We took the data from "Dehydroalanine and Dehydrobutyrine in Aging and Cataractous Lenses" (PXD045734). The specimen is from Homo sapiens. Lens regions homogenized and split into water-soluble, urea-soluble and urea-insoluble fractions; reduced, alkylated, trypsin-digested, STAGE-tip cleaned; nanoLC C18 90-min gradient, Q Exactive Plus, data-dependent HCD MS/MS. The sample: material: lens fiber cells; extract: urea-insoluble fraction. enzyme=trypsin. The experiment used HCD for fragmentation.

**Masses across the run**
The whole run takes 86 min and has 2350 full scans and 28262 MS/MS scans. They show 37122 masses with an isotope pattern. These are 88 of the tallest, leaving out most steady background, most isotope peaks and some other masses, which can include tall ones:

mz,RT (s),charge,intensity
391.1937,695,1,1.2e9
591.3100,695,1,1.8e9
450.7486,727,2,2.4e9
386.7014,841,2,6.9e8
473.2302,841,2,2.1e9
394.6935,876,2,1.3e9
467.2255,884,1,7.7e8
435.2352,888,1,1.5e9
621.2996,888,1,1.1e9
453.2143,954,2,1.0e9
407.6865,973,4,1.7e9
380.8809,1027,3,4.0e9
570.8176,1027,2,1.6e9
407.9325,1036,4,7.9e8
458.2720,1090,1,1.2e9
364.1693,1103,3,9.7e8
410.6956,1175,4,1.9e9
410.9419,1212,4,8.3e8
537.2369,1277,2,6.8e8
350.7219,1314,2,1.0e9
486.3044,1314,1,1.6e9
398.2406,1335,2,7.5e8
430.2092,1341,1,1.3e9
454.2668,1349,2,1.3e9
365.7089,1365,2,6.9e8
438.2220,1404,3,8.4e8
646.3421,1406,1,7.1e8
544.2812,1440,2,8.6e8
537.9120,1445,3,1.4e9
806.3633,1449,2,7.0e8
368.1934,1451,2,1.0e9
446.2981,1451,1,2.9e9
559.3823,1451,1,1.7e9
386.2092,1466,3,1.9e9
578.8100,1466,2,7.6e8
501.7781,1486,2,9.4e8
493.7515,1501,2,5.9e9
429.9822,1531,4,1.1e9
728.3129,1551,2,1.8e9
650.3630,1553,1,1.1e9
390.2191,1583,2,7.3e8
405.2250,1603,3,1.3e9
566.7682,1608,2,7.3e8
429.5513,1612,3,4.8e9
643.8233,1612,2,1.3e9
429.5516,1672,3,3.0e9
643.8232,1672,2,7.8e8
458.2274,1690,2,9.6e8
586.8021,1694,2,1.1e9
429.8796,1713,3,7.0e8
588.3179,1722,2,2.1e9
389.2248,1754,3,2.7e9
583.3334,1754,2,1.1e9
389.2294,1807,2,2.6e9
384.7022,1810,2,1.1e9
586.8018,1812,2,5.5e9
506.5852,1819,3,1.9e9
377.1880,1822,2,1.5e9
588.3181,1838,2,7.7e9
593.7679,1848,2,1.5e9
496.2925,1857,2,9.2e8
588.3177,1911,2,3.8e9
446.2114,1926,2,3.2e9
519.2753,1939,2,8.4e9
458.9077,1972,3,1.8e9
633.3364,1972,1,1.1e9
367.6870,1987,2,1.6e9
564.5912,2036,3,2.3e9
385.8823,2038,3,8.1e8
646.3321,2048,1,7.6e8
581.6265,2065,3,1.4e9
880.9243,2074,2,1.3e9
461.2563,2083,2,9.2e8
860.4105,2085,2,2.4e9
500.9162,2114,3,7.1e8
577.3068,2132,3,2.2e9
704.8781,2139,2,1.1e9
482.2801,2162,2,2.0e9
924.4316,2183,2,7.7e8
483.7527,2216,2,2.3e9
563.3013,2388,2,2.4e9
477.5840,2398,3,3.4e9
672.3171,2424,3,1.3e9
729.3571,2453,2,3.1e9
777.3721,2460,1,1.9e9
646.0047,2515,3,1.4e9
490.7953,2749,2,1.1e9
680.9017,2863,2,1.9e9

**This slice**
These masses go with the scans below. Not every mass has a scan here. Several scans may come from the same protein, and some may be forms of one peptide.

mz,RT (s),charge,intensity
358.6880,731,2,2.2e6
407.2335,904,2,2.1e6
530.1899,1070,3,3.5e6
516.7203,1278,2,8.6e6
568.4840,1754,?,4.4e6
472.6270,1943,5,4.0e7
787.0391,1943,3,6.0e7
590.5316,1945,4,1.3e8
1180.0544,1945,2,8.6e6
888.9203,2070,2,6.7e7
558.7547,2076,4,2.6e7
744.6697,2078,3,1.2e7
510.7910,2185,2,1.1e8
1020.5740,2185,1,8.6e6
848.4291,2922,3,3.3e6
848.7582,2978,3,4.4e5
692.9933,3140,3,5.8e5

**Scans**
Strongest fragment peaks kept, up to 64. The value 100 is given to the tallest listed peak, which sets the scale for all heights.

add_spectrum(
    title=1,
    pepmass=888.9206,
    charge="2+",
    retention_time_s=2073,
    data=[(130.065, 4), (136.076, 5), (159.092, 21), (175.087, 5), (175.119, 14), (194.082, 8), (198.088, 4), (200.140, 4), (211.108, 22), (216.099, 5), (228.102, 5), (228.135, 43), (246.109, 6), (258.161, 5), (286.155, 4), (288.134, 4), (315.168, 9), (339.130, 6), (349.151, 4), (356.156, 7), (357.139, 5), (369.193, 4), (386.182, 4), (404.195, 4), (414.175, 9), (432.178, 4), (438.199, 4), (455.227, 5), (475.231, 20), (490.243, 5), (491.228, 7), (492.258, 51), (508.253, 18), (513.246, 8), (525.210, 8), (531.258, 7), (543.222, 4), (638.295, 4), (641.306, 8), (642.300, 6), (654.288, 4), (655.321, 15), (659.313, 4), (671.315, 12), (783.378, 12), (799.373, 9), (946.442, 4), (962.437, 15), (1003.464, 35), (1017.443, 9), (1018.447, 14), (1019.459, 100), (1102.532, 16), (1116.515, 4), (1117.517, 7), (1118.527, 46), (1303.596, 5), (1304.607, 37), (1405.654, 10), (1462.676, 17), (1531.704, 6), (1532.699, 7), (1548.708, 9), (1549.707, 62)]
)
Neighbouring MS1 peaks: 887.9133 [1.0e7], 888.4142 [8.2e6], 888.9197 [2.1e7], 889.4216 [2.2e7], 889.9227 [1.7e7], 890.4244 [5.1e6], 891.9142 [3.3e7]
Interpretation: VQSGTWVGYQYP[Oxidation]GYR
Certainty: 70%
Peak identities: imm(Y) 136.076, imm(W) 159.092, y(1) 175.119, int. QS-H2O 198.088, a(2) 200.140, b(2)-NH3 211.108, int. QS 216.099, b(2) 228.135, int. SGT 246.109, int. WV-CO 258.161, int. WV 286.155, int. TW 288.134, b(3) 315.168, int. GYQ 349.151, b(5)-H2O 455.227, y(4)-H2O 490.243, y(4)-NH3 491.228, y(4) 508.253, b(6)-H2O 641.306, y(5)-NH3 654.288, b(6) 659.313, y(5) 671.315, y(6) 799.373, y(7) 962.437, y(8) 1019.459, y(9) 1118.527, y(10) 1304.607, y(11) 1405.654, y(12) 1462.676, y(13)-H2O 1531.704, y(13)-H2O isotope 1532.699, y(13) 1549.707

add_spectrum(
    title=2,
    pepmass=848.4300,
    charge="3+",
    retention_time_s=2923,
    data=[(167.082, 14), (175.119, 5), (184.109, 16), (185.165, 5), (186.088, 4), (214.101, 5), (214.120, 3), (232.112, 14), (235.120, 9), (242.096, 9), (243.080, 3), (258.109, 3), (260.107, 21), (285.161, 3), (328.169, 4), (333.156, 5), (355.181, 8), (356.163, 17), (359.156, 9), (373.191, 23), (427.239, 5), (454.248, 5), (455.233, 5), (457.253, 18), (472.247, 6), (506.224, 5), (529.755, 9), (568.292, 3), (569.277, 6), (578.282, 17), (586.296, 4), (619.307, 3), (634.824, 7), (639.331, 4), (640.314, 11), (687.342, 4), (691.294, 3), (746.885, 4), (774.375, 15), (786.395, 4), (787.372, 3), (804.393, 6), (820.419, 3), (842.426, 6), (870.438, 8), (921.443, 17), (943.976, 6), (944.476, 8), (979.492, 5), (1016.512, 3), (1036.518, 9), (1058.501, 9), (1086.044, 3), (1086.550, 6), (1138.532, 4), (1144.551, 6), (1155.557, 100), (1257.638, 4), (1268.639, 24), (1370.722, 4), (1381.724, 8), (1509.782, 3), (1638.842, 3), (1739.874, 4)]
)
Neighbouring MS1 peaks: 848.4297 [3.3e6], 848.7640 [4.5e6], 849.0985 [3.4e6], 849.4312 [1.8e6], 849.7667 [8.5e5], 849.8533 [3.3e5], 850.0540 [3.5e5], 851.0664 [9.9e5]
Interpretation: QMLVNAFTEQILPHFSTEGPQR
Certainty: 99%
Peak identities: y(1) 175.119, int. NA 186.088, int. VN 214.120, a(2) 232.112, int. PH 235.120, b(2)-H2O 242.096, b(2)-NH3 243.080, int. EQ 258.109, b(2) 260.107, int. NAF 333.156, b(3)-H2O 355.181, b(3)-NH3 356.163, int. TEQ 359.156, b(3) 373.191, b(4)-H2O 454.248, b(4)-NH3 455.233, y(4) 457.253, int. FTEQ 506.224, y(9)²⁺ 529.755, b(5)-H2O 568.292, b(5)-NH3 569.277, y(10)²⁺ 578.282, b(5) 586.296, y(11)²⁺ 634.824, b(6)-H2O 639.331, b(6)-NH3 640.314, y(6) 687.342, y(13)-NH3²⁺ 746.885, y(7) 774.375, b(7)-H2O 786.395, precursor-H2O³⁺ 842.426, y(15)²⁺ 870.438, y(8) 921.443, y(16)²⁺ 943.976, y(16)²⁺ isotope 944.476, b(17)²⁺ 979.492, y(18)²⁺ 1036.518, y(9) 1058.501, y(19)²⁺ 1086.044, y(19)²⁺ isotope 1086.550, y(10)-NH3 1138.532, b(10)-H2O 1144.551, y(10) 1155.557, b(11)-H2O 1257.638, y(11) 1268.639, b(12)-H2O 1370.722, y(12) 1381.724, y(13) 1509.782, y(15) 1739.874

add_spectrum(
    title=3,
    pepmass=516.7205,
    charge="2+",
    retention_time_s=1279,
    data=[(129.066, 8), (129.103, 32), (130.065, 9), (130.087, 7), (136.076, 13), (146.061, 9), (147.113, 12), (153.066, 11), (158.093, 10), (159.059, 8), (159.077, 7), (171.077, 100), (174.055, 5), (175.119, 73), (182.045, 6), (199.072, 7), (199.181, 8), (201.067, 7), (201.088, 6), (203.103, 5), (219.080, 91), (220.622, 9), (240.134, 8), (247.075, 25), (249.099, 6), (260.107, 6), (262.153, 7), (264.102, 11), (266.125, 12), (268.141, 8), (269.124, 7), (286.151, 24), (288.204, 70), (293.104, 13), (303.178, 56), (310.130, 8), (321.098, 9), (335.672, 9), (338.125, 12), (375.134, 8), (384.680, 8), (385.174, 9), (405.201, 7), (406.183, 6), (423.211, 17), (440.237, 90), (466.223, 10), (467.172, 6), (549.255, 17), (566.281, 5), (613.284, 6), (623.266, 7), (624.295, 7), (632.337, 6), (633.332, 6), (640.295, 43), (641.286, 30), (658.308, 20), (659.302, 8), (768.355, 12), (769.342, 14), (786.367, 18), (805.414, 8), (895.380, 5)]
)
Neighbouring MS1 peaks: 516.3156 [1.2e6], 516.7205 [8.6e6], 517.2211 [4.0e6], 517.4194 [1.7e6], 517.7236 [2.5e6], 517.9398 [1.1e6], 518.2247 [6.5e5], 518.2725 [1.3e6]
Interpretation: DMQW[Dioxidation]HQR
Certainty: 90%
Peak identities: y(1)-NH3 158.093, y(1) 175.119, a(2) 219.080, b(2) 247.075, int. MQ 260.107, int. HQ 266.125, y(2)-NH3 286.151, y(2) 303.178, b(3) 375.134, y(5)-NH3²⁺ 385.174, y(3)-NH3 423.211, y(3) 440.237, y(4)-H2O 640.295, y(4)-NH3 641.286, y(4) 658.308, y(5)-NH3 769.342, y(5) 786.367

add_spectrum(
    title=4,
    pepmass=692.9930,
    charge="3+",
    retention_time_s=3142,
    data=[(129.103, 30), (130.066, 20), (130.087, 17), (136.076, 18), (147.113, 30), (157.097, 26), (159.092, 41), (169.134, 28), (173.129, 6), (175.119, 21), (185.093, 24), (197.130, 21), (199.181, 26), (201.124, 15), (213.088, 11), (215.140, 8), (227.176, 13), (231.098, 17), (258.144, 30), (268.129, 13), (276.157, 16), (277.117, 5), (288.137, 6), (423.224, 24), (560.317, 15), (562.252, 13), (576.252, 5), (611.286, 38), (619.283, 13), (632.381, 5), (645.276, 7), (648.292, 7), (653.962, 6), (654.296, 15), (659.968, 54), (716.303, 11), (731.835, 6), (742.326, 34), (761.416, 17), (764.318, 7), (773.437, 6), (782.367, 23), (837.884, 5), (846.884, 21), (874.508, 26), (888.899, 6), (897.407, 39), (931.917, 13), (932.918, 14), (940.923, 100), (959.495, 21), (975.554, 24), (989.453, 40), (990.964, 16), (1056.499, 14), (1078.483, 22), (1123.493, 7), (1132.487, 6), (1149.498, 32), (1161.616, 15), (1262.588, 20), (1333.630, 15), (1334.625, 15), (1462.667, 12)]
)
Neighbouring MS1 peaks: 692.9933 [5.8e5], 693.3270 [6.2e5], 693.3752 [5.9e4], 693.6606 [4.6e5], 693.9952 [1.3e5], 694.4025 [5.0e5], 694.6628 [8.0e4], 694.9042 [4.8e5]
Interpretation: no peptide assigned

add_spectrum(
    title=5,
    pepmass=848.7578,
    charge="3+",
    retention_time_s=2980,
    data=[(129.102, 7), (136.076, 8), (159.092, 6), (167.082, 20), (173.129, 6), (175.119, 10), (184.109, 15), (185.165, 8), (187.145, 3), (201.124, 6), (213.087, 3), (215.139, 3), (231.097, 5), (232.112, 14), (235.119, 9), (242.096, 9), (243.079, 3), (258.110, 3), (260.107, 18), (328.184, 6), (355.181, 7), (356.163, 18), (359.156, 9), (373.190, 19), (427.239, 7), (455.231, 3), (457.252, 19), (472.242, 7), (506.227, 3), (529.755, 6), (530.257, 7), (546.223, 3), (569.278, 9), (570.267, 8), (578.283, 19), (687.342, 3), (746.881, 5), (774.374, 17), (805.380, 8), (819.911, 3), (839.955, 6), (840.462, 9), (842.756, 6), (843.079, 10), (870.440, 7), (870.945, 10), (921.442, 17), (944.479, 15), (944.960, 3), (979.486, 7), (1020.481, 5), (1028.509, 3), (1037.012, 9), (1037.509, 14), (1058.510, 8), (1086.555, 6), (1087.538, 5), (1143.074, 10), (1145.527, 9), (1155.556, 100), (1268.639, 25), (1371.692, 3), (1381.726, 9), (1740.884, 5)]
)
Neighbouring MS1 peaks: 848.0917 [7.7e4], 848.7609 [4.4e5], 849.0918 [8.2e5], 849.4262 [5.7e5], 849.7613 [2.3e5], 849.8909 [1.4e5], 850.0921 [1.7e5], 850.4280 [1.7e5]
Compared with scan 2, this peptide measures about 0.98 Da heavier. Shared peaks include scan 2's y(8), y(9), y(9)²⁺, y(10), y(10)²⁺, y(11), y(12) and y(15)²⁺. Moved by the same mass, divided by the ion's charge: that scan's y(18)²⁺ to 1037.012.
Interpretation: QMLVN[Deamidated]AFTEQILPHFSTEGPQR
Certainty: 99%
Peak identities: y(1) 175.119, int. TE-H2O 213.087, int. TE 231.097, a(2) 232.112, int. PH 235.119, b(2)-H2O 242.096, b(2)-NH3 243.079, int. EQ 258.110, b(2) 260.107, int. LVN[Deamidated] 328.184, b(3)-H2O 355.181, b(3)-NH3 356.163, int. TEQ 359.156, b(3) 373.190, b(4)-NH3 455.231, y(4) 457.252, int. TEQI 472.242, int. FTEQ 506.227, y(9)²⁺ 529.755, y(9)²⁺ isotope 530.257, b(5)-H2O 569.278, b(5)-NH3 570.267, y(10)²⁺ 578.283, y(6) 687.342, y(13)-NH3²⁺ 746.881, y(7) 774.374, y(14)²⁺ 819.911, precursor-H2O³⁺ 842.756, precursor-NH3³⁺ 843.079, y(15)²⁺ 870.440, y(15)²⁺ isotope 870.945, y(8) 921.442, y(17)²⁺ 979.486, y(18)²⁺ 1037.012, y(18)²⁺ isotope 1037.509, y(9) 1058.510, y(20)²⁺ 1143.074, b(10)-H2O 1145.527, y(10) 1155.556, y(11) 1268.639, b(12)-H2O 1371.692, y(12) 1381.726

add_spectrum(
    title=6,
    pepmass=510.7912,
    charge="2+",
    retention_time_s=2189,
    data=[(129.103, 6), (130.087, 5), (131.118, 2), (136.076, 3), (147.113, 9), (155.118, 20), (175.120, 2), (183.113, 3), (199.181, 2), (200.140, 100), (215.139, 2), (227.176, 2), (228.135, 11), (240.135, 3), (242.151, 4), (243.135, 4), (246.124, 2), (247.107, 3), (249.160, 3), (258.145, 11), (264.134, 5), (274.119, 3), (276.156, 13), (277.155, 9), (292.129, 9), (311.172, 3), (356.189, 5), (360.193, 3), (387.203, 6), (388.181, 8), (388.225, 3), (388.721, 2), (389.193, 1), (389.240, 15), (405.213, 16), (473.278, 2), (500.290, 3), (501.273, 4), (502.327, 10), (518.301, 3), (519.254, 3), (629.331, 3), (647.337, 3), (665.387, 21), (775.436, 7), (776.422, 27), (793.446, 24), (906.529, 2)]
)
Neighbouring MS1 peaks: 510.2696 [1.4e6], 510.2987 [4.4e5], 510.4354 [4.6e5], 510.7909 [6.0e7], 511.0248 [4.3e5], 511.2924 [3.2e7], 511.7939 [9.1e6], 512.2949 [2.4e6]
Interpretation: [Carbamidomethyl]-GLQYLLEK
Certainty: 85%
Peak identities: y(1)-H2O 129.103, y(1)-NH3 130.087, imm(Y) 136.076, y(1) 147.113, int. LL-CO 199.181, a(2) 200.140, int. LE-CO 215.139, int. LL 227.176, b(2) 228.135, int. LQ 242.151, int. LE 243.135, int. YL-CO 249.160, y(2)-H2O 258.145, int. QY-CO 264.134, y(2) 276.156, int. YL 277.155, int. QY 292.129, b(3) 356.189, y(6)-H2O²⁺ 388.225, y(3) 389.240, int. LQY 405.213, y(4) 502.327, int. LQYL 518.301, b(4) 519.254, y(5) 665.387, y(6)-H2O 775.436, y(6)-NH3 776.422, y(6) 793.446, y(7) 906.529

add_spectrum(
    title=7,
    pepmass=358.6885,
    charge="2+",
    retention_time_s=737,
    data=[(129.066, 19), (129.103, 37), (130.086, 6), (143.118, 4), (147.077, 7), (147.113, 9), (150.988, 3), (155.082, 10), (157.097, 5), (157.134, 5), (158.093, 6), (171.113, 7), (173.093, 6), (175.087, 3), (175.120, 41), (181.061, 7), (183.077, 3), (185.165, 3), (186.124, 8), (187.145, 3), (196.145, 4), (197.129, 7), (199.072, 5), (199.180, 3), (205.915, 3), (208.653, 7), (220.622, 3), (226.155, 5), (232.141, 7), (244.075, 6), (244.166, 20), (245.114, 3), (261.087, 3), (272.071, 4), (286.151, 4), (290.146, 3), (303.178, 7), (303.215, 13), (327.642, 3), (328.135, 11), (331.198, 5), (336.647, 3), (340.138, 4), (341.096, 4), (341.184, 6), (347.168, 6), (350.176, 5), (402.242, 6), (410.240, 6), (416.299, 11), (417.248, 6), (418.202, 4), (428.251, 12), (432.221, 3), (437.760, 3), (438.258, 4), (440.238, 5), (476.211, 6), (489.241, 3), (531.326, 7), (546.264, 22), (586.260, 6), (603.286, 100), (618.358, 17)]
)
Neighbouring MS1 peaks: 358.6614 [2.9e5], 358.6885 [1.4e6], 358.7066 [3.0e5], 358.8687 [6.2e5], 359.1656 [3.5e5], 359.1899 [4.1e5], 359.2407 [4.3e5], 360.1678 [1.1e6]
Interpretation: IGGAQN[Deamidated]R
Certainty: 98%
Peak identities: a(2) 143.118, y(1)-NH3 158.093, b(2) 171.113, y(1) 175.120, y(2) 290.146, precursor-NH3²⁺ 350.176, y(3) 418.202, y(4) 489.241, y(5) 546.264, y(6)-NH3 586.260, y(6) 603.286

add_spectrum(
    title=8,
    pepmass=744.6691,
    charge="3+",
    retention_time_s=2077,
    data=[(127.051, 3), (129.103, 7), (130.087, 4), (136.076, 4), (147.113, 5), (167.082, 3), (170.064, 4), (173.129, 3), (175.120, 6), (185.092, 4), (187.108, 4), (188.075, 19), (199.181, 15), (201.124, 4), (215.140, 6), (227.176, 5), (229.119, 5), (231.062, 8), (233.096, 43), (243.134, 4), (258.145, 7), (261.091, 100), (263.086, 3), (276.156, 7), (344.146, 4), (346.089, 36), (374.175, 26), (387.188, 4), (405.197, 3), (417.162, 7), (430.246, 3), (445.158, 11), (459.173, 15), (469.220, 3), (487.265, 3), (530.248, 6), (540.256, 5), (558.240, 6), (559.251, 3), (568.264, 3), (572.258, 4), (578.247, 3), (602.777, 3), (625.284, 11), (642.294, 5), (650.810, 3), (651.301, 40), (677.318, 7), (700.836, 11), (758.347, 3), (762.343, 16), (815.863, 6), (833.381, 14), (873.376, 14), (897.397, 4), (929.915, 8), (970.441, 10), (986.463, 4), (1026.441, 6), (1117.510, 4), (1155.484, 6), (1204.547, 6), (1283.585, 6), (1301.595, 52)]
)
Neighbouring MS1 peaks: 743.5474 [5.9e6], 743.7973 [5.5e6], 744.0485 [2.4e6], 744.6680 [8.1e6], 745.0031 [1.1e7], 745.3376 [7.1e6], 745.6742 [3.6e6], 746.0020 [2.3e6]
Interpretation: MEIIDDDVPSFHAHGYQ[Deamidated]EK
Certainty: 99%
Peak identities: y(1)-H2O 129.103, y(1)-NH3 130.087, imm(Y) 136.076, y(1) 147.113, int. PS-H2O 167.082, int. PS 185.092, int. II-CO 199.181, int. ID-CO 201.124, int. EI-CO 215.140, int. II 227.176, int. ID 229.119, int. DD 231.062, a(2) 233.096, int. EI 243.134, y(2)-H2O 258.145, b(2) 261.091, y(2) 276.156, int. IDD 344.146, int. DDD 346.089, b(3) 374.175, y(3)-H2O 387.188, y(3) 405.197, int. DDDV 445.158, int. IDDD 459.173, int. PSFH 469.220, b(4) 487.265, int. PSFHA 540.256, y(4) 568.264, y(10)²⁺ 602.777, y(5) 625.284, y(11)-H2O²⁺ 642.294, y(11)²⁺ 651.301, int. PSFHAH 677.318, y(12)²⁺ 700.836, y(13)²⁺ 758.347, y(6) 762.343, y(14)²⁺ 815.863, y(7) 833.381, y(15)²⁺ 873.376, y(16)²⁺ 929.915, y(8) 970.441, y(17)²⁺ 986.463, y(9) 1117.510, y(10) 1204.547, y(11)-H2O 1283.585, y(11) 1301.595

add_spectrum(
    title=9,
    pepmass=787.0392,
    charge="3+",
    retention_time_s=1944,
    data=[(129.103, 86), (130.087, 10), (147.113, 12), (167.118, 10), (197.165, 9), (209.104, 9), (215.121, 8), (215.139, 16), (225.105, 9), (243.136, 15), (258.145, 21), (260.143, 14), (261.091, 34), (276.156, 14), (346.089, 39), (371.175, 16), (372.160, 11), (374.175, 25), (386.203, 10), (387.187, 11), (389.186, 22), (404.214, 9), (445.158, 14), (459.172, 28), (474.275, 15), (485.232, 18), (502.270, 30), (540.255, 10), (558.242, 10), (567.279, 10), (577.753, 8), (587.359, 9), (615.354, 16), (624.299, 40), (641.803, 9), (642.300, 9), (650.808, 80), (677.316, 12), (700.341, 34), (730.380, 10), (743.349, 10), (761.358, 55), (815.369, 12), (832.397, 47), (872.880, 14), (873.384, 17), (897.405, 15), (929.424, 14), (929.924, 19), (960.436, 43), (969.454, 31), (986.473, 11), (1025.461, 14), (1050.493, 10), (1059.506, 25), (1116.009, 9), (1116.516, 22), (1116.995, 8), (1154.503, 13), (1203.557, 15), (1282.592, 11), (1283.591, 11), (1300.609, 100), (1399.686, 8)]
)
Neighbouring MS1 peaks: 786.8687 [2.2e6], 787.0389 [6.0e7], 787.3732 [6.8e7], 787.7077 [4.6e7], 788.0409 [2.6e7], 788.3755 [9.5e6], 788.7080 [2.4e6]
Interpretation: KMEIIDDDVPSFHAHGYQEK
Certainty: 99%
Peak identities: y(1)-H2O 129.103, y(1)-NH3 130.087, y(1) 147.113, int. HA 209.104, int. EI-CO 215.139, int. EI 243.136, y(2)-H2O 258.145, b(2) 260.143, int. ME 261.091, y(2) 276.156, int. DDD 346.089, b(3)-H2O 371.175, b(3)-NH3 372.160, int. MEI 374.175, y(3)-H2O 386.203, y(3)-NH3 387.187, b(3) 389.186, y(3) 404.214, int. DDDV 445.158, int. IDDD 459.172, a(4) 474.275, y(8)²⁺ 485.232, b(4) 502.270, int. PSFHA 540.255, y(4) 567.279, a(5) 587.359, b(5) 615.354, y(5) 624.299, y(11)-H2O²⁺ 641.803, y(11)-NH3²⁺ 642.300, y(11)²⁺ 650.808, int. PSFHAH 677.316, y(12)²⁺ 700.341, b(6) 730.380, y(6)-H2O 743.349, y(6) 761.358, y(14)²⁺ 815.369, y(7) 832.397, y(15)²⁺ 872.880, y(15)²⁺ isotope 873.384, y(16)²⁺ 929.424, y(16)²⁺ isotope 929.924, b(8) 960.436, y(8) 969.454, y(18)²⁺ 1050.493, b(9) 1059.506, y(19)²⁺ 1116.009, y(9) 1116.516, y(10) 1203.557, y(11)-H2O 1282.592, y(11)-NH3 1283.591, y(11) 1300.609, y(12) 1399.686

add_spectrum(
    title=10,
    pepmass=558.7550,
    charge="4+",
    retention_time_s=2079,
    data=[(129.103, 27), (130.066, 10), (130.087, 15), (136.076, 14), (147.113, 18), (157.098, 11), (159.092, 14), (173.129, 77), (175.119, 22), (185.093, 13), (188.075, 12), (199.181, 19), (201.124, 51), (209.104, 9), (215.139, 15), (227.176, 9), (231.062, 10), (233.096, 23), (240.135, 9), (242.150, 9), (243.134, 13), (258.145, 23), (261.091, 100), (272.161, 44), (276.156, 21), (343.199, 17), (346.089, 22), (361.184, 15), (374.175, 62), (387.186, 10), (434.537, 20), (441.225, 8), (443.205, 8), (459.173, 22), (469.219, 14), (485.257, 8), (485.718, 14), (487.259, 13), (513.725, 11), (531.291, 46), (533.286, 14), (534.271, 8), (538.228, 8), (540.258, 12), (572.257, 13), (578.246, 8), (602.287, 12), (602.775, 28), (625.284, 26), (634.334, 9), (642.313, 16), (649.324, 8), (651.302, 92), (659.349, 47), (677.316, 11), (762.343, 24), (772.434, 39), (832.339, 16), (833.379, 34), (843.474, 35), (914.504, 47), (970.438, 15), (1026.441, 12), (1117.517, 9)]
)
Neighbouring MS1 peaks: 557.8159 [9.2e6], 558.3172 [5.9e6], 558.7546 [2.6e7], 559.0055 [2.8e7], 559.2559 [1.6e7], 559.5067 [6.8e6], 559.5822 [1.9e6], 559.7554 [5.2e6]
The same neutral mass as scan 8, at another charge and at about the same time. Recurring here: that scan's y(2), y(5), y(6), y(7), y(8), y(9), y(10)²⁺ and y(11)²⁺.
Interpretation: MEIIDDDVPSFHAHGYQ[Deamidated]EK
Certainty: 95%
Peak identities: y(1)-H2O 129.103, y(1)-NH3 130.087, imm(Y) 136.076, y(1) 147.113, int. PS-CO 157.098, int. PS 185.093, int. II-CO 199.181, int. HA 209.104, int. EI-CO 215.139, int. II 227.176, int. DD 231.062, a(2) 233.096, int. EI 243.134, y(2)-H2O 258.145, b(2) 261.091, y(2) 276.156, int. DDD 346.089, b(3) 374.175, y(3)-H2O 387.186, y(11)³⁺ 434.537, int. SFHA 443.205, int. IDDD 459.173, int. PSFH 469.219, b(4) 487.259, int. PSFHA 540.258, b(5) 602.287, y(10)²⁺ 602.775, y(5) 625.284, y(11)²⁺ 651.302, int. PSFHAH 677.316, y(6) 762.343, b(7) 832.339, y(7) 833.379, y(8) 970.438, y(9) 1117.517

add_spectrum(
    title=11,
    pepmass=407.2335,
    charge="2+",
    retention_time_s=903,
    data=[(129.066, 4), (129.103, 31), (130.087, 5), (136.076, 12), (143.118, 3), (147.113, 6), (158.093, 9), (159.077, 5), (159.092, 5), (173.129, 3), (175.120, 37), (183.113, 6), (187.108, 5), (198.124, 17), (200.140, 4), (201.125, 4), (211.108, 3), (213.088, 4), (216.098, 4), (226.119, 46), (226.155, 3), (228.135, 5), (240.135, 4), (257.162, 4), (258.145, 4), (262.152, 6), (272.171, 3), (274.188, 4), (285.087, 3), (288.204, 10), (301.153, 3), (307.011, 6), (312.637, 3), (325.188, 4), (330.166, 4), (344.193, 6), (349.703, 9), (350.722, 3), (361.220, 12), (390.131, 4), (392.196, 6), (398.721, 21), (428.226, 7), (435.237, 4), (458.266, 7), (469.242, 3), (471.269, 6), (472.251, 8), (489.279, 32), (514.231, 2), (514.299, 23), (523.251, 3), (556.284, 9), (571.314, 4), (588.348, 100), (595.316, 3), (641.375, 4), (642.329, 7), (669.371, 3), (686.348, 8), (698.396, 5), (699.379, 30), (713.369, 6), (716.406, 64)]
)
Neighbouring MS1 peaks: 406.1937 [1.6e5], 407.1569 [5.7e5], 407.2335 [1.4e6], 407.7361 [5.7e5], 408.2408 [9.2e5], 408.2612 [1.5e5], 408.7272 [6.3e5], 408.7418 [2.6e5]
Interpretation: PQVQSVR
Certainty: 99%
Peak identities: y(1)-NH3 158.093, y(1) 175.120, int. SV 187.108, a(2) 198.124, int. QV-CO 200.140, int. QS 216.098, b(2) 226.119, int. QV 228.135, y(2)-NH3 257.162, y(2) 274.188, b(3) 325.188, y(3)-NH3 344.193, y(6)-H2O²⁺ 349.703, y(3) 361.220, precursor-NH3²⁺ 398.721, b(4)-H2O 435.237, y(4)-H2O 471.269, y(4)-NH3 472.251, y(4) 489.279, b(5)-NH3 523.251, y(5) 588.348, y(6)-H2O 698.396, y(6)-NH3 699.379, y(6) 716.406

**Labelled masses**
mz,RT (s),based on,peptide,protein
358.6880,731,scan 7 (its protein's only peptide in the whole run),IGGAQN[Deamidated]R,MIF (rests on one peptide)
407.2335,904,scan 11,PQVQSVR,CRYBB2
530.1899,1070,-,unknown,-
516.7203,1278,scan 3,DMQW[Dioxidation]HQR,CRYBB2
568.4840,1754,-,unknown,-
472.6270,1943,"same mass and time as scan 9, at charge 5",KMEIIDDDVPSFHAHGYQEK,CRYBB2
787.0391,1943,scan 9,KMEIIDDDVPSFHAHGYQEK,CRYBB2
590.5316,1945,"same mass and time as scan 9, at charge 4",KMEIIDDDVPSFHAHGYQEK,CRYBB2
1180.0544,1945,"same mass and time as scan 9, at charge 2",KMEIIDDDVPSFHAHGYQEK,CRYBB2
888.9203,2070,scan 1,VQSGTWVGYQYP[Oxidation]GYR (uncertain),"CRYBB2, if the peptide is right"
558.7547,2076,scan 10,MEIIDDDVPSFHAHGYQ[Deamidated]EK,CRYBB2
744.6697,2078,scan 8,MEIIDDDVPSFHAHGYQ[Deamidated]EK,CRYBB2
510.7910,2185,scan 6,[Carbamidomethyl]-GLQYLLEK,CRYBB2
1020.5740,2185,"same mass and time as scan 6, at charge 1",[Carbamidomethyl]-GLQYLLEK,CRYBB2
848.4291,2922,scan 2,QMLVNAFTEQILPHFSTEGPQR,TP53I3
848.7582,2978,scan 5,QMLVN[Deamidated]AFTEQILPHFSTEGPQR,TP53I3
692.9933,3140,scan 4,unknown,-

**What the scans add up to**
- Scans 3, 6, 8, 9, 10 and 11: 5 peptides of Beta-crystallin B2 (CRYBB2, P43320). These scans cover residues 121-140, 161-168, 182-188 and 192-198 of its 205 residues. Scan 1 may belong here too.